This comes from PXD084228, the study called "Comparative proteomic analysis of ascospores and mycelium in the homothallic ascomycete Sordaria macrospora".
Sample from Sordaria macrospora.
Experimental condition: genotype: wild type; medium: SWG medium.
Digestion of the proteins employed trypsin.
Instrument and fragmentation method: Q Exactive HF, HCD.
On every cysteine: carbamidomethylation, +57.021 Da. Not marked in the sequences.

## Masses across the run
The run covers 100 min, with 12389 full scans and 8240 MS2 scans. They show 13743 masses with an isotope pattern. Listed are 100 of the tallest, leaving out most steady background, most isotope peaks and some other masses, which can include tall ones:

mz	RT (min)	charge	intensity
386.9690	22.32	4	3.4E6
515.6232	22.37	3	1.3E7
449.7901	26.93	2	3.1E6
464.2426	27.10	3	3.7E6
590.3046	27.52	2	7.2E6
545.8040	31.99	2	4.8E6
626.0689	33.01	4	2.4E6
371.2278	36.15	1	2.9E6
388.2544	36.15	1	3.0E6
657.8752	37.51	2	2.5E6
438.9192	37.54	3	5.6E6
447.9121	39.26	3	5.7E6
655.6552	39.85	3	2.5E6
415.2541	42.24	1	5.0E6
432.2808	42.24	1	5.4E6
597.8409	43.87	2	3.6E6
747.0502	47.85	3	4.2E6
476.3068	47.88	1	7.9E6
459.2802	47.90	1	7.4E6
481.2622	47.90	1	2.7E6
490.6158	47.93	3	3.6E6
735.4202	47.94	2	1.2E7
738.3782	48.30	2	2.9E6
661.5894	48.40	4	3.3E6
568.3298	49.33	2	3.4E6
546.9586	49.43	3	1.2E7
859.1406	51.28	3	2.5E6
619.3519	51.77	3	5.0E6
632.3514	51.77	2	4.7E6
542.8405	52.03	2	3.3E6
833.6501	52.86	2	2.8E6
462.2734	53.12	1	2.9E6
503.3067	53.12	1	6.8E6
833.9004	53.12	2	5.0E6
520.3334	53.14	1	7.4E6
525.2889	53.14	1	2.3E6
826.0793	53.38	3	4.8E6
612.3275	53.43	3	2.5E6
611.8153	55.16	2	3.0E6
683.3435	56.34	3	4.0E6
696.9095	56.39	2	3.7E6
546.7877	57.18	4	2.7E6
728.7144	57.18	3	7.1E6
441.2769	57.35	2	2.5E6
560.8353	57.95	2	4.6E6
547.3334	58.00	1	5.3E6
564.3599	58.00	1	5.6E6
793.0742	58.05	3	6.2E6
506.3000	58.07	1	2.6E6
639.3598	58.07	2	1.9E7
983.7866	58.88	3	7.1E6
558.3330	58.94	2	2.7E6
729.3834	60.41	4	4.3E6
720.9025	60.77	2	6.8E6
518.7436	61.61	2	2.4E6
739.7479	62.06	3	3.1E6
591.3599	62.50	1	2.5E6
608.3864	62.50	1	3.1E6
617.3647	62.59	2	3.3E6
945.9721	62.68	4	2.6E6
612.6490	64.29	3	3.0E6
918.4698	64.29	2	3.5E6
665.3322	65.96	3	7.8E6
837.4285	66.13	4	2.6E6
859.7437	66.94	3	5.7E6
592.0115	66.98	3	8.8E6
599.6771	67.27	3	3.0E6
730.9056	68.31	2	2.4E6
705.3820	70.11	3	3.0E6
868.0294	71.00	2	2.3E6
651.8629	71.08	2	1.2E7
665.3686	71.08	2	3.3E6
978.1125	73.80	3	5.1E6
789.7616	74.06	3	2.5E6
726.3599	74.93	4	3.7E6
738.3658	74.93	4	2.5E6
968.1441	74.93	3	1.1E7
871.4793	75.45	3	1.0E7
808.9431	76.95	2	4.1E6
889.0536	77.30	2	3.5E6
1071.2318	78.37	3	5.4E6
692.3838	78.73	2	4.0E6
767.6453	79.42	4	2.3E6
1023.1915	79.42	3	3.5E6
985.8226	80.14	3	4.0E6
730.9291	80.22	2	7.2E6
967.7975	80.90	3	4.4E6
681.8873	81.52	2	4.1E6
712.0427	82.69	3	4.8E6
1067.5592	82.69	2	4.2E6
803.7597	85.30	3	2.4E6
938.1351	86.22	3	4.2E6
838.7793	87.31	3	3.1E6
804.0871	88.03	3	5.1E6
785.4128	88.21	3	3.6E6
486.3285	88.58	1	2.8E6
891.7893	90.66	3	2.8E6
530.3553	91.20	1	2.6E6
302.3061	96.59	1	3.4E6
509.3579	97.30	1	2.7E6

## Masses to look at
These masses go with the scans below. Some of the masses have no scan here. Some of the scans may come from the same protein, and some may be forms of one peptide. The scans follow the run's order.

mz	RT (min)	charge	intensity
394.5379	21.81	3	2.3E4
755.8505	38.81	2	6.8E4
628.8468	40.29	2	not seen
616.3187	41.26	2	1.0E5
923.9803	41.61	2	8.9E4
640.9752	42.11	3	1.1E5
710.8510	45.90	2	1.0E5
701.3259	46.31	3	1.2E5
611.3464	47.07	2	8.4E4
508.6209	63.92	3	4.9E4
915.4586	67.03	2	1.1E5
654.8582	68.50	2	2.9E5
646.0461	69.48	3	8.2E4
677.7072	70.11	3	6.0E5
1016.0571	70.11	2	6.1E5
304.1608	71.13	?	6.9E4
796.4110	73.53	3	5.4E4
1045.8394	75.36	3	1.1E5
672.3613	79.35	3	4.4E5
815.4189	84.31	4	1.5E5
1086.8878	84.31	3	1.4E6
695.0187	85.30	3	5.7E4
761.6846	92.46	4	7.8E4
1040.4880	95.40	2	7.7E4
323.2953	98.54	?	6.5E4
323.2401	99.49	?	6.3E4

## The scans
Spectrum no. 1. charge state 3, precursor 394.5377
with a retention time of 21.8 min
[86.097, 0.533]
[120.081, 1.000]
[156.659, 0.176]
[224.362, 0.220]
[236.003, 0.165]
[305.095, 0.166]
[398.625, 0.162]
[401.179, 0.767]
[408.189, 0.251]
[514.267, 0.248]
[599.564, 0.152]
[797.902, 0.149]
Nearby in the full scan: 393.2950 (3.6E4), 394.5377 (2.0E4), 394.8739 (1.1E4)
Leading candidate: REDIFICTK
Probability correct: 90%
Other candidates: none found
Protein: NADP-dependent oxidoreductase domain-containing protein (SMACR_05610, A0A8S8ZPD0)
Annotation: {"86.097": "imm L/I", "120.081": "imm F", "401.179": "b3", "408.189": "y3", "514.267": "b4"}

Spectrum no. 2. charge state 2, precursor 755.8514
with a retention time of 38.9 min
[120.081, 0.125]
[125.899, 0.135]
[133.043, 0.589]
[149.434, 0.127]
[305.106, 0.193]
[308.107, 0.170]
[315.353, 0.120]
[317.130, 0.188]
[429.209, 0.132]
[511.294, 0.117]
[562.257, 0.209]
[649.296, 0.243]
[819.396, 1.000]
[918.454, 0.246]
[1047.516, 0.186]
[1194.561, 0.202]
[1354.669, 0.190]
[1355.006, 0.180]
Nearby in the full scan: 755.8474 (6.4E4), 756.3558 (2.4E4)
Leading candidate: GVCFEVGLSGSEGGR
Probability correct: 90%
Other candidates: none found
Protein: fructose-bisphosphatase (SMACR_01121, A0A8S8ZS63)
Annotation: {"120.081": "imm F", "133.043": "imm C(cam)", "308.107": "CF internal", "317.130": "b3", "562.257": "y6", "649.296": "y7", "819.396": "y9", "918.454": "y10", "1047.516": "y11", "1194.561": "y12"}

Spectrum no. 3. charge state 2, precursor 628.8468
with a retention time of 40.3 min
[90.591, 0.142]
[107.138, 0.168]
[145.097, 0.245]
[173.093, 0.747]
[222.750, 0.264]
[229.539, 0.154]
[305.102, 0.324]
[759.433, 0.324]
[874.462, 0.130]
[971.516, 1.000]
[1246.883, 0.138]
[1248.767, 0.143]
Leading candidate: TAIPDAAIESIR
Probability correct: 90%
Other candidates: none found
Protein: Isocitrate dehydrogenase [NAD] subunit 2, mitochondrial (SMACR_00855, A0A8S9A8N9)
Annotation: {"145.097": "a2", "173.093": "b2", "759.433": "y7", "874.462": "y8", "971.516": "y9"}

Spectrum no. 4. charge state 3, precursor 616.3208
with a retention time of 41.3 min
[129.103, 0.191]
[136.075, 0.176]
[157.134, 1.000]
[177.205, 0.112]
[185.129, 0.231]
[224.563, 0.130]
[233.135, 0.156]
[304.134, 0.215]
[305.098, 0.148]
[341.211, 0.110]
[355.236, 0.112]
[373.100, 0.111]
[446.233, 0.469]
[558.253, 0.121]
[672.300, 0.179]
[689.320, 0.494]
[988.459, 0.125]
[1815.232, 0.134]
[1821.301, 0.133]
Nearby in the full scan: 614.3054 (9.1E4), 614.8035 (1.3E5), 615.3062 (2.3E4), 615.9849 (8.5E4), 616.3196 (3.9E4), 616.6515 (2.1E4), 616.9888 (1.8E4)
Leading candidate: AIIGVM[+15.9949]IESNINEGNQK picked at isotope +1
Probability correct: 90%
Other candidates: none found
Protein: Phospho-2-dehydro-3-deoxyheptonate aldolase (SMACR_03269, A0A8S9A1B4)
Annotation: {"129.103": "y1-H2O", "157.134": "a2", "185.129": "b2", "304.134": "GVM[+15.9949] internal", "355.236": "b4", "446.233": "y4", "558.253": "y5-NH3", "672.300": "y6-NH3", "689.320": "y6"}

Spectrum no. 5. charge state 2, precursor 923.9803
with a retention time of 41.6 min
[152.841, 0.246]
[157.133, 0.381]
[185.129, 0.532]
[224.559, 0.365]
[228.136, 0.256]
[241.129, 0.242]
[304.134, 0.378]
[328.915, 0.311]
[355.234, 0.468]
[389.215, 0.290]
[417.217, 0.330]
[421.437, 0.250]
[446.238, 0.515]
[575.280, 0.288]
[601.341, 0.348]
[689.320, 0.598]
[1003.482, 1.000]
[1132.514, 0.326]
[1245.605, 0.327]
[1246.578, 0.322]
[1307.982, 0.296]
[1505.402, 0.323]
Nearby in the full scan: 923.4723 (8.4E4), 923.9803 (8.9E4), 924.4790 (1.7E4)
Leading candidate: AIIGVM[+15.9949]IESNINEGNQK picked at isotope +1
Probability correct: 99%
Other candidates: none found
Protein: Phospho-2-dehydro-3-deoxyheptonate aldolase (SMACR_03269, A0A8S9A1B4)
Annotation: {"157.133": "a2", "185.129": "b2", "228.136": "NI internal", "304.134": "GVM[+15.9949] internal", "355.234": "b4", "389.215": "y3", "417.217": "IGVM[+15.9949] internal", "446.238": "y4", "575.280": "y5", "601.341": "b6", "689.320": "y6", "1003.482": "y9", "1132.514": "y10", "1245.605": "y11"}

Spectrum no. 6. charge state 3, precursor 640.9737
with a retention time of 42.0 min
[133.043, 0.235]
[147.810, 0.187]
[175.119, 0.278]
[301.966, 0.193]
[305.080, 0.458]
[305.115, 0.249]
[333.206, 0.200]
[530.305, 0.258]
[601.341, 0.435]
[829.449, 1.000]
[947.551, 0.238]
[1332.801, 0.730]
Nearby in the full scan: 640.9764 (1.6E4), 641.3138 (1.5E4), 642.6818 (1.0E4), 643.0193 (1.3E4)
Leading candidate: QCSSGLQACVDIANQIR picked at isotope +1
Probability correct: 85%
Other candidates: none found
Protein: acetyl-CoA C-acyltransferase (SMACR_03432, A0A8S8ZM99)
Annotation: {"133.043": "imm C(cam)", "175.119": "y1", "530.305": "y4", "601.341": "y5", "829.449": "y7"}

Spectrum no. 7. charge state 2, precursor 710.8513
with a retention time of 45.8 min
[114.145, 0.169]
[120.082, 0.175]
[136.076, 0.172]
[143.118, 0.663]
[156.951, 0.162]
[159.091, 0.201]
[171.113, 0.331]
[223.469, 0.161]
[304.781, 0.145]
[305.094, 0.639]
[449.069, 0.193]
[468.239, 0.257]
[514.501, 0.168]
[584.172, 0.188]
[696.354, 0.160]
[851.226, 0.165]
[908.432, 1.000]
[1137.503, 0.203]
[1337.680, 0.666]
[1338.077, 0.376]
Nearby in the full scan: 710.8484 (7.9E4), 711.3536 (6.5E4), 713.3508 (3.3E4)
Leading candidate: GLINDPDIDSSFK
Probability correct: 90%
Other candidates: none found
Protein: Phospho-2-dehydro-3-deoxyheptonate aldolase (SMACR_03269, A0A8S9A1B4)
Annotation: {"120.082": "imm F", "143.118": "a2", "171.113": "b2", "468.239": "y4", "696.354": "y6", "908.432": "y8", "1137.503": "y10"}

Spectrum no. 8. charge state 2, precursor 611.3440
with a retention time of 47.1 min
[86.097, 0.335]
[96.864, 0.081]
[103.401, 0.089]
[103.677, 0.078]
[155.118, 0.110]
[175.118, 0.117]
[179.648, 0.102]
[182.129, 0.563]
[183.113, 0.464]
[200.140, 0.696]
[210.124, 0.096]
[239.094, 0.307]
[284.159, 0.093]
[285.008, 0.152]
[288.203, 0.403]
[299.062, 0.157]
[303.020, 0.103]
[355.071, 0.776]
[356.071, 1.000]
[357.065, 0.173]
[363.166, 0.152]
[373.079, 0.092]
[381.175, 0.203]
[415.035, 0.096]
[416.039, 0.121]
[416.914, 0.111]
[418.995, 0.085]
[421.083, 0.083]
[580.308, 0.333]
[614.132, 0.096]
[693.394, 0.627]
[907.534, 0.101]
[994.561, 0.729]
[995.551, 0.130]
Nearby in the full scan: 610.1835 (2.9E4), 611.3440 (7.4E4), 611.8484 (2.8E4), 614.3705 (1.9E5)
Leading candidate: QVSTLLYELR
Probability correct: 99%
Other candidates: none found
Protein: acetyl-CoA C-acyltransferase (SMACR_03432, A0A8S8ZM99)
Annotation: {"86.097": "imm L/I", "175.118": "y1", "200.140": "a2", "210.124": "b2-H2O", "288.203": "y2", "580.308": "y4", "693.394": "y5", "907.534": "y7", "994.561": "y8"}

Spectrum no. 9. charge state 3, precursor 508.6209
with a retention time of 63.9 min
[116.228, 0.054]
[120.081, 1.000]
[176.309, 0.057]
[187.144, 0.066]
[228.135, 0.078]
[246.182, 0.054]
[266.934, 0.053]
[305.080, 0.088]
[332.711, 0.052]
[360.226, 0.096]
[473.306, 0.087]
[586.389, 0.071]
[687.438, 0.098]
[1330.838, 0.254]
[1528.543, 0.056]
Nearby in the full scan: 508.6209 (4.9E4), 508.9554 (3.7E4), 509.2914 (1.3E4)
Leading candidate: ADKDLFFTILNVK
Probability correct: 90%
Other candidates: none found
Protein: Myb-like domain-containing protein (SMACR_04183, A0A8S8ZEB3)
Annotation: {"120.081": "imm F", "228.135": "LN internal", "246.182": "y2", "360.226": "y3", "473.306": "y4", "586.389": "y5", "687.438": "y6"}

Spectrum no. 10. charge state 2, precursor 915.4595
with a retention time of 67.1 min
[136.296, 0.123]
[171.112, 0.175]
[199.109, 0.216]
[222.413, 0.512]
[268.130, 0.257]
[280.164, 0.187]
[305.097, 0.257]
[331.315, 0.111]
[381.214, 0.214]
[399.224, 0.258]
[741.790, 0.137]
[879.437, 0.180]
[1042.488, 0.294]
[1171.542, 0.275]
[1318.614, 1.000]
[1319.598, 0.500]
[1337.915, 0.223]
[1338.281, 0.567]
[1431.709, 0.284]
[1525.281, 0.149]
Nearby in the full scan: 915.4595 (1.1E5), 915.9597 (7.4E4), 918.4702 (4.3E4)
Leading candidate: TPSLIFEYVNNTEFR
Probability correct: 90%
Other candidates: none found
Protein: Casein kinase II subunit alpha (SMACR_02854, A0A8S8ZX55)
Annotation: {"171.112": "a2", "199.109": "b2", "268.130": "b3-H2O", "381.214": "b4-H2O", "399.224": "b4", "879.437": "y7", "1042.488": "y8", "1171.542": "y9", "1318.614": "y10", "1431.709": "y11"}

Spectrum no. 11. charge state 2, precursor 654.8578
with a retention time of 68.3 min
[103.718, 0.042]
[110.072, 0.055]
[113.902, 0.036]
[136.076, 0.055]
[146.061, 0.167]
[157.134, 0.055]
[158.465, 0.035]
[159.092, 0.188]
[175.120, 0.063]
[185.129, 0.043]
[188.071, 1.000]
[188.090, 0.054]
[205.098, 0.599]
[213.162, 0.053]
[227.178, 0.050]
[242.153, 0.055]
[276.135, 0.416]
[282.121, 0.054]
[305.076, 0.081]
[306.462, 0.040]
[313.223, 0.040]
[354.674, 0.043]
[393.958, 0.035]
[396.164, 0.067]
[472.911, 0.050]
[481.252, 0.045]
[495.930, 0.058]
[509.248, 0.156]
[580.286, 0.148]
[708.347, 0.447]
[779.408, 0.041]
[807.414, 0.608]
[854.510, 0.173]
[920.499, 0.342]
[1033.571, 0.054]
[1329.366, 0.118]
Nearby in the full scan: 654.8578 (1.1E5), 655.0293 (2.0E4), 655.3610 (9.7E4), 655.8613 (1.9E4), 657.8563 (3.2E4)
Leading candidate: SGHNLAQVLLAW
Probability correct: 99%
Other candidates: none found
Protein: NADP-dependent oxidoreductase domain-containing protein (SMACR_05610, A0A8S8ZPD0)
Annotation: {"110.072": "imm H", "157.134": "LA-CO internal", "159.092": "imm W", "185.129": "LA internal", "205.098": "y1", "213.162": "VL internal", "227.178": "LL internal", "276.135": "y2", "282.121": "b3", "354.674": "b7^2", "396.164": "b4", "481.252": "a5", "509.248": "b5", "580.286": "b6", "708.347": "b7", "807.414": "b8", "920.499": "b9"}

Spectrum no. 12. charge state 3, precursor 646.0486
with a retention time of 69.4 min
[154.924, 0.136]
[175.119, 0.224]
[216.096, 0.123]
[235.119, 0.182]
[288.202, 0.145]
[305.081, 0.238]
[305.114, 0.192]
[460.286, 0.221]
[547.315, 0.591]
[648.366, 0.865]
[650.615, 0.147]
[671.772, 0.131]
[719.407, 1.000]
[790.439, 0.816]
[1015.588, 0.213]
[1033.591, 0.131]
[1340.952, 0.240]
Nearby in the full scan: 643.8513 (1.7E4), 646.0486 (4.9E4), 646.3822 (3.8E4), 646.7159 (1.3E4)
Leading candidate: TSVLPHLLTAIAATSTALR
Probability correct: 90%
Other candidates: none found
Protein: fructose-bisphosphatase (SMACR_01121, A0A8S8ZS63)
Annotation: {"175.119": "y1", "235.119": "PH internal", "288.202": "y2", "460.286": "y4", "547.315": "y5", "648.366": "y6", "719.407": "y7", "790.439": "y8", "1015.588": "b10-H2O", "1033.591": "b10"}

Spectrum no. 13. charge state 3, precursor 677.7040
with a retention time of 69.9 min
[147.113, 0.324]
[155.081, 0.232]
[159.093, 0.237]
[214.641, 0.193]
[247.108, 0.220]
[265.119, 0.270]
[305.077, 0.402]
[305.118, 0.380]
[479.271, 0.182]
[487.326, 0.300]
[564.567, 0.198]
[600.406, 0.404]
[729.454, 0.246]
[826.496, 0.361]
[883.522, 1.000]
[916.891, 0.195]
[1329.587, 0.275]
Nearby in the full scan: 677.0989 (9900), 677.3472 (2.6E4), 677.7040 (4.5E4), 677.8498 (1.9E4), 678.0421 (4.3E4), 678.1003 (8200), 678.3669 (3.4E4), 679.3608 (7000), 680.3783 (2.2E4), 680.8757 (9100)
Leading candidate: YTVSLIEGDGIGPEIAVAVK
Probability correct: 90%
Other candidates: none found
Protein: Isocitrate dehydrogenase [NAD] subunit 2, mitochondrial (SMACR_00855, A0A8S9A8N9)
Annotation: {"147.113": "y1", "155.081": "GP internal", "247.108": "b2-H2O", "265.119": "b2", "487.326": "y5", "600.406": "y6", "729.454": "y7", "826.496": "y8", "883.522": "y9"}

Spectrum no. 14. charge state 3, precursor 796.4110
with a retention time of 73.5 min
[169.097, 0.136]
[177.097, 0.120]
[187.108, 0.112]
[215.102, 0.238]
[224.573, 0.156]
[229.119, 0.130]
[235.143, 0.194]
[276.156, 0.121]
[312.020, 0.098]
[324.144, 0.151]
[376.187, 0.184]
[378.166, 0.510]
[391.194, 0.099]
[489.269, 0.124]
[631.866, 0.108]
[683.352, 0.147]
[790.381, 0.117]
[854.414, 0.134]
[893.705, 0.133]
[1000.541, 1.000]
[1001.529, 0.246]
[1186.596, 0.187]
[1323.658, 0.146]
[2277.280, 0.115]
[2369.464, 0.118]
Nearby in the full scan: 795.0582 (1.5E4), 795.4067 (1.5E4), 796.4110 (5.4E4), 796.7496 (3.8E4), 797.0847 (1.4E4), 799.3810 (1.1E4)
Leading candidate: VDYVDLFLVHWPIAAEKDEK
Probability correct: 90%
Other candidates: none found
Protein: NADP-dependent oxidoreductase domain-containing protein (SMACR_05610, A0A8S8ZPD0)
Annotation: {"187.108": "a2", "215.102": "b2", "229.119": "DL internal", "276.156": "y2", "324.144": "HW internal", "376.187": "DLF internal", "378.166": "b3", "489.269": "DLFL internal", "790.381": "y7", "1000.541": "y9", "1186.596": "y10", "1323.658": "y11"}

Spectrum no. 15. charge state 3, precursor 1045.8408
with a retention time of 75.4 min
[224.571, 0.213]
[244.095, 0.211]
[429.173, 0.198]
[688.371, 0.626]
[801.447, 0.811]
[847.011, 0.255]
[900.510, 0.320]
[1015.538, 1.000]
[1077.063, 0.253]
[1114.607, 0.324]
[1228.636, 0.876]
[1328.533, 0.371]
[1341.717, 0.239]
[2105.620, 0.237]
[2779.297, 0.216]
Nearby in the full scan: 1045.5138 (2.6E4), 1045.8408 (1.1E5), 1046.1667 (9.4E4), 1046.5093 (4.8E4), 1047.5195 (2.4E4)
Leading candidate: NAQDVSLAGSSNSFGDDQLNVDVLAEEAIR picked at isotope +1
Probability correct: 85%
Other candidates: none found
Protein: fructose-bisphosphatase (SMACR_01121, A0A8S8ZS63)
Annotation: {"429.173": "b4", "688.371": "y6", "801.447": "y7", "900.510": "y8", "1015.538": "y9", "1114.607": "y10", "1228.636": "y11", "1341.717": "y12"}

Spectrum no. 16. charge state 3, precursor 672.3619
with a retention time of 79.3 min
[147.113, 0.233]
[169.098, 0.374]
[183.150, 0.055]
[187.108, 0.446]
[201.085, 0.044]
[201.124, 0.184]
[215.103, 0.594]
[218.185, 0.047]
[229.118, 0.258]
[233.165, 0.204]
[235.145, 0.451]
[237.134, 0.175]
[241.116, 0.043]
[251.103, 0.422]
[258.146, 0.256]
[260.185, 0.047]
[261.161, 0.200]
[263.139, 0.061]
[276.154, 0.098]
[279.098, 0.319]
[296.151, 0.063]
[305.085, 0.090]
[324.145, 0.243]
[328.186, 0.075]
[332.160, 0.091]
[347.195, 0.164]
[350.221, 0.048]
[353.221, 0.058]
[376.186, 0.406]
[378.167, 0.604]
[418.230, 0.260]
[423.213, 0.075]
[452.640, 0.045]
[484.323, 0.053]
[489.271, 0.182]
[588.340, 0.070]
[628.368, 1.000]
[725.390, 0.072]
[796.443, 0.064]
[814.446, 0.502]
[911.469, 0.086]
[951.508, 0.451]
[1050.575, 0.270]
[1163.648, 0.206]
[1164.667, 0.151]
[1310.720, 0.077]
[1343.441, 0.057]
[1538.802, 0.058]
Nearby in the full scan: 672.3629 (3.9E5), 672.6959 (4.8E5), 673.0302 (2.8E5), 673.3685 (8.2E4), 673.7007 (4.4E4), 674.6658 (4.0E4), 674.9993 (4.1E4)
Relative to scan 14, this peptide measures about 372.15 Da lighter. Shared peaks include that scan's b2, b3 and y2. Shifted by that mass: that scan's y7 to 418.230 (y4 here), y10 to 814.446 (y7 here), y11 to 951.508 (y8 here).
Leading candidate: VDYVDLFLVHWPIAAEK
Probability correct: 99%
Other candidates: none found
Protein: NADP-dependent oxidoreductase domain-containing protein (SMACR_05610, A0A8S8ZPD0)
Annotation: {"147.113": "y1", "187.108": "a2", "201.124": "DL-CO internal", "215.103": "b2", "229.118": "DL internal", "233.165": "LF-CO internal", "235.145": "YV-CO internal", "237.134": "VH internal", "251.103": "DY-CO internal", "258.146": "y2-H2O", "261.161": "LF internal", "263.139": "YV internal", "276.154": "y2", "279.098": "DY internal", "296.151": "HW-CO internal", "324.145": "HW internal", "328.186": "VDL internal", "347.195": "y3", "350.221": "LVH internal", "353.221": "PIAA internal", "376.186": "DLF internal", "378.167": "b3", "418.230": "y4", "423.213": "VHW internal", "489.271": "DLFL internal", "628.368": "y6", "796.443": "y7-H2O", "814.446": "y7", "951.508": "y8", "1050.575": "y9", "1163.648": "y10", "1310.720": "y11"}

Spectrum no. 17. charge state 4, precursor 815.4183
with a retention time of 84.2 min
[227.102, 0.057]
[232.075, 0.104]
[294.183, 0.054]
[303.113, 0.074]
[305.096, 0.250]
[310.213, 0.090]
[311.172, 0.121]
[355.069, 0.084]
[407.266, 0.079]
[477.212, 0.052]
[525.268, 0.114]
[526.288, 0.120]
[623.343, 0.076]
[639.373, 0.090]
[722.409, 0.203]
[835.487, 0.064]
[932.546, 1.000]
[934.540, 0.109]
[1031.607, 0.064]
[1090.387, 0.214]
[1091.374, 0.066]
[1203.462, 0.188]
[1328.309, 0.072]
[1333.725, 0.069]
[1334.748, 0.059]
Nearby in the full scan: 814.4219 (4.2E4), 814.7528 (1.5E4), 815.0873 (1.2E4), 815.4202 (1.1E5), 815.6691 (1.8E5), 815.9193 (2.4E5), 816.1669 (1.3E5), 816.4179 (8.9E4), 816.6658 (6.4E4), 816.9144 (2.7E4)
Leading candidate: ACAESCPEANILVISNPVNSTVPIVSEIFK
Probability correct: 90%
Other candidates: none found
Protein: Malate dehydrogenase (SMACR_08400, A0A8S8ZBS2)
Annotation: {"227.102": "PE internal", "232.075": "b2", "294.183": "y2", "303.113": "b3", "310.213": "VPI internal", "311.172": "NPV internal", "407.266": "y3", "525.268": "PEANI internal", "526.288": "PIVSE internal", "623.343": "y5", "639.373": "PIVSEI internal", "722.409": "y6", "835.487": "y7", "932.546": "y8", "1031.607": "y9", "1090.387": "b10", "1203.462": "b11", "1333.725": "y12"}

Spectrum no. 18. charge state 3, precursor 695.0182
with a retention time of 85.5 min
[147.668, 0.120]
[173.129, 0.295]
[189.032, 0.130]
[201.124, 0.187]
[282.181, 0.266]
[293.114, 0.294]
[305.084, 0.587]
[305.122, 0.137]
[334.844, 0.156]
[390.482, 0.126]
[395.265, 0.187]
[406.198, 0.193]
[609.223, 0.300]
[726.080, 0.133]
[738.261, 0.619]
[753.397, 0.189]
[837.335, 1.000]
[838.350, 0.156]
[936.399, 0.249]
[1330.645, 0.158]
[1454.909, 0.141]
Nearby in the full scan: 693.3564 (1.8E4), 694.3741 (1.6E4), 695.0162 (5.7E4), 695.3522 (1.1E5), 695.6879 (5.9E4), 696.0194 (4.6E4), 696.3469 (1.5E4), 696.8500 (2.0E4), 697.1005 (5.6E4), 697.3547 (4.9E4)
Leading candidate: SLYELFPLALVVECCGGR
Probability correct: 90%
Other candidates: none found
Protein: fructose-bisphosphatase (SMACR_01121, A0A8S8ZS63)
Annotation: {"173.129": "a2", "201.124": "b2", "282.181": "PLA internal", "293.114": "YE internal", "395.265": "PLAL internal", "406.198": "LYE internal", "609.223": "y5", "738.261": "y6", "837.335": "y7", "936.399": "y8", "1330.645": "y12"}

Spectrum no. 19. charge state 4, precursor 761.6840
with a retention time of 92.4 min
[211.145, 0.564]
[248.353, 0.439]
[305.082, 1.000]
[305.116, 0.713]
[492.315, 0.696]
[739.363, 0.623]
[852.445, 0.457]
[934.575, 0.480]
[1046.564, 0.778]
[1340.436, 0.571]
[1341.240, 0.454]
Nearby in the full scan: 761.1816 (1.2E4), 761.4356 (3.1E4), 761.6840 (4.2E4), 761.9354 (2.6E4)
Leading candidate: VEGQDPLIPPALLISEIPITDAALETVVK picked at isotope +2
Probability correct: 60%
Other candidates: none found
Protein: Phospho-2-dehydro-3-deoxyheptonate aldolase (SMACR_03269, A0A8S9A1B4), if the peptide is right
Annotation: {"492.315": "PPALL internal", "739.363": "b7", "852.445": "b8", "1046.564": "b10"}

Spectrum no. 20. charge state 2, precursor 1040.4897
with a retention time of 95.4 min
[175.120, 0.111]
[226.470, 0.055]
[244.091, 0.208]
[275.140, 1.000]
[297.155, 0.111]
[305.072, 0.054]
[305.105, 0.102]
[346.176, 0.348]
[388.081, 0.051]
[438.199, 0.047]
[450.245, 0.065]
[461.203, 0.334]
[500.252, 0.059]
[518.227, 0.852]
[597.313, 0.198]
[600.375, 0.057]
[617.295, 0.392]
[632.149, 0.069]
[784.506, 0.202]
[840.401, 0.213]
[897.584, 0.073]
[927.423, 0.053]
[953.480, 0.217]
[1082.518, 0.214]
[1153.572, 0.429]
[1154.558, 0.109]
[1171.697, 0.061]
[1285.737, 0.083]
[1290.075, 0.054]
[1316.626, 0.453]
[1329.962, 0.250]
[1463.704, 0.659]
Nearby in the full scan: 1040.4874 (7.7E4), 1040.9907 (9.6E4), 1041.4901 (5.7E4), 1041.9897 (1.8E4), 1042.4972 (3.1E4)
Leading candidate: [+27.9949]-FVADGVFYAELNEFFQR
Probability correct: 90%
Other candidates: none found
Protein: 40S ribosomal protein S3 (SMACR_01921, A0A8S8ZF38)
Annotation: {"175.120": "y1", "244.091": "NE internal", "275.140": "b2", "346.176": "b3", "450.245": "y3", "461.203": "b4", "518.227": "b5", "597.313": "y4", "617.295": "b6", "840.401": "y6", "927.423": "b8", "953.480": "y7", "1082.518": "y8", "1153.572": "y9", "1316.626": "y10", "1463.704": "y11"}

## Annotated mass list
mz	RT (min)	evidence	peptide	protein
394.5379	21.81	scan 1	REDIFICTK	NADP-dependent oxidoreductase domain-containing protein (A0A8S8ZPD0)
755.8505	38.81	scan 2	GVCFEVGLSGSEGGR	fructose-bisphosphatase (A0A8S8ZS63)
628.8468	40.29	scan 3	TAIPDAAIESIR	Isocitrate dehydrogenase [NAD] subunit 2, mitochondrial (A0A8S9A8N9)
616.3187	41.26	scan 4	AIIGVM[+15.9949]IESNINEGNQK picked at isotope +1	Phospho-2-dehydro-3-deoxyheptonate aldolase (A0A8S9A1B4)
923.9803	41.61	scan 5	AIIGVM[+15.9949]IESNINEGNQK picked at isotope +1	Phospho-2-dehydro-3-deoxyheptonate aldolase (A0A8S9A1B4)
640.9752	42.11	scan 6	QCSSGLQACVDIANQIR picked at isotope +1	acetyl-CoA C-acyltransferase (A0A8S8ZM99)
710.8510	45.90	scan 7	GLINDPDIDSSFK	Phospho-2-dehydro-3-deoxyheptonate aldolase (A0A8S9A1B4)
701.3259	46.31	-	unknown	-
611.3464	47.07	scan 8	QVSTLLYELR	acetyl-CoA C-acyltransferase (A0A8S8ZM99)
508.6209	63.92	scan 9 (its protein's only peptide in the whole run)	ADKDLFFTILNVK	Myb-like domain-containing protein (A0A8S8ZEB3) (rests on one peptide)
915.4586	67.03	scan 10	TPSLIFEYVNNTEFR	Casein kinase II subunit alpha (A0A8S8ZX55)
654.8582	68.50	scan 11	SGHNLAQVLLAW	NADP-dependent oxidoreductase domain-containing protein (A0A8S8ZPD0)
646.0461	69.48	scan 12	TSVLPHLLTAIAATSTALR	fructose-bisphosphatase (A0A8S8ZS63)
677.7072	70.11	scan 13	YTVSLIEGDGIGPEIAVAVK	Isocitrate dehydrogenase [NAD] subunit 2, mitochondrial (A0A8S9A8N9)
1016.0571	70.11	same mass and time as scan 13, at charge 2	YTVSLIEGDGIGPEIAVAVK	Isocitrate dehydrogenase [NAD] subunit 2, mitochondrial (A0A8S9A8N9)
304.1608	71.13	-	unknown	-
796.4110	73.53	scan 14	VDYVDLFLVHWPIAAEKDEK	NADP-dependent oxidoreductase domain-containing protein (A0A8S8ZPD0)
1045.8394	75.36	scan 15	NAQDVSLAGSSNSFGDDQLNVDVLAEEAIR picked at isotope +1	fructose-bisphosphatase (A0A8S8ZS63)
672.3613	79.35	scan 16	VDYVDLFLVHWPIAAEK	NADP-dependent oxidoreductase domain-containing protein (A0A8S8ZPD0)
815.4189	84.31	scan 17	ACAESCPEANILVISNPVNSTVPIVSEIFK	Malate dehydrogenase (A0A8S8ZBS2)
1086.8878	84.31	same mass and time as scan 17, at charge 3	ACAESCPEANILVISNPVNSTVPIVSEIFK	Malate dehydrogenase (A0A8S8ZBS2)
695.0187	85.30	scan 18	SLYELFPLALVVECCGGR	fructose-bisphosphatase (A0A8S8ZS63)
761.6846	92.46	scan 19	VEGQDPLIPPALLISEIPITDAALETVVK picked at isotope +2 (uncertain)	Phospho-2-dehydro-3-deoxyheptonate aldolase (A0A8S9A1B4), if the peptide is right
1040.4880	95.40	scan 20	[+27.9949]-FVADGVFYAELNEFFQR	40S ribosomal protein S3 (A0A8S8ZF38)
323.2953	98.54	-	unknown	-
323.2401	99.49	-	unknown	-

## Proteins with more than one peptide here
- Scans 1, 11, 14 and 16: 4 peptides of NADP-dependent oxidoreductase domain-containing protein (SMACR_05610, A0A8S8ZPD0). These scans cover residues 79-87, 111-130 and 250-261 of its 331 residues.
- Scans 2, 12, 15 and 18: 4 peptides of fructose-bisphosphatase (SMACR_01121, A0A8S8ZS63). These scans cover residues 40-88, 200-214 and 299-316 of its 358 residues.
- Scans 3 and 13: 2 peptides of Isocitrate dehydrogenase [NAD] subunit 2, mitochondrial (SMACR_00855, A0A8S9A8N9). These scans cover residues 49-68 and 94-105 of its 379 residues.
- Scans 4, 5 and 7: 2 peptides of Phospho-2-dehydro-3-deoxyheptonate aldolase (SMACR_03269, A0A8S9A1B4). These scans cover residues 112-124 and 302-318 of its 379 residues. Scan 19 may belong here too.
- Scans 6 and 8: 2 peptides of acetyl-CoA C-acyltransferase (SMACR_03432, A0A8S8ZM99). These scans cover residues 118-134 and 384-393 of its 419 residues.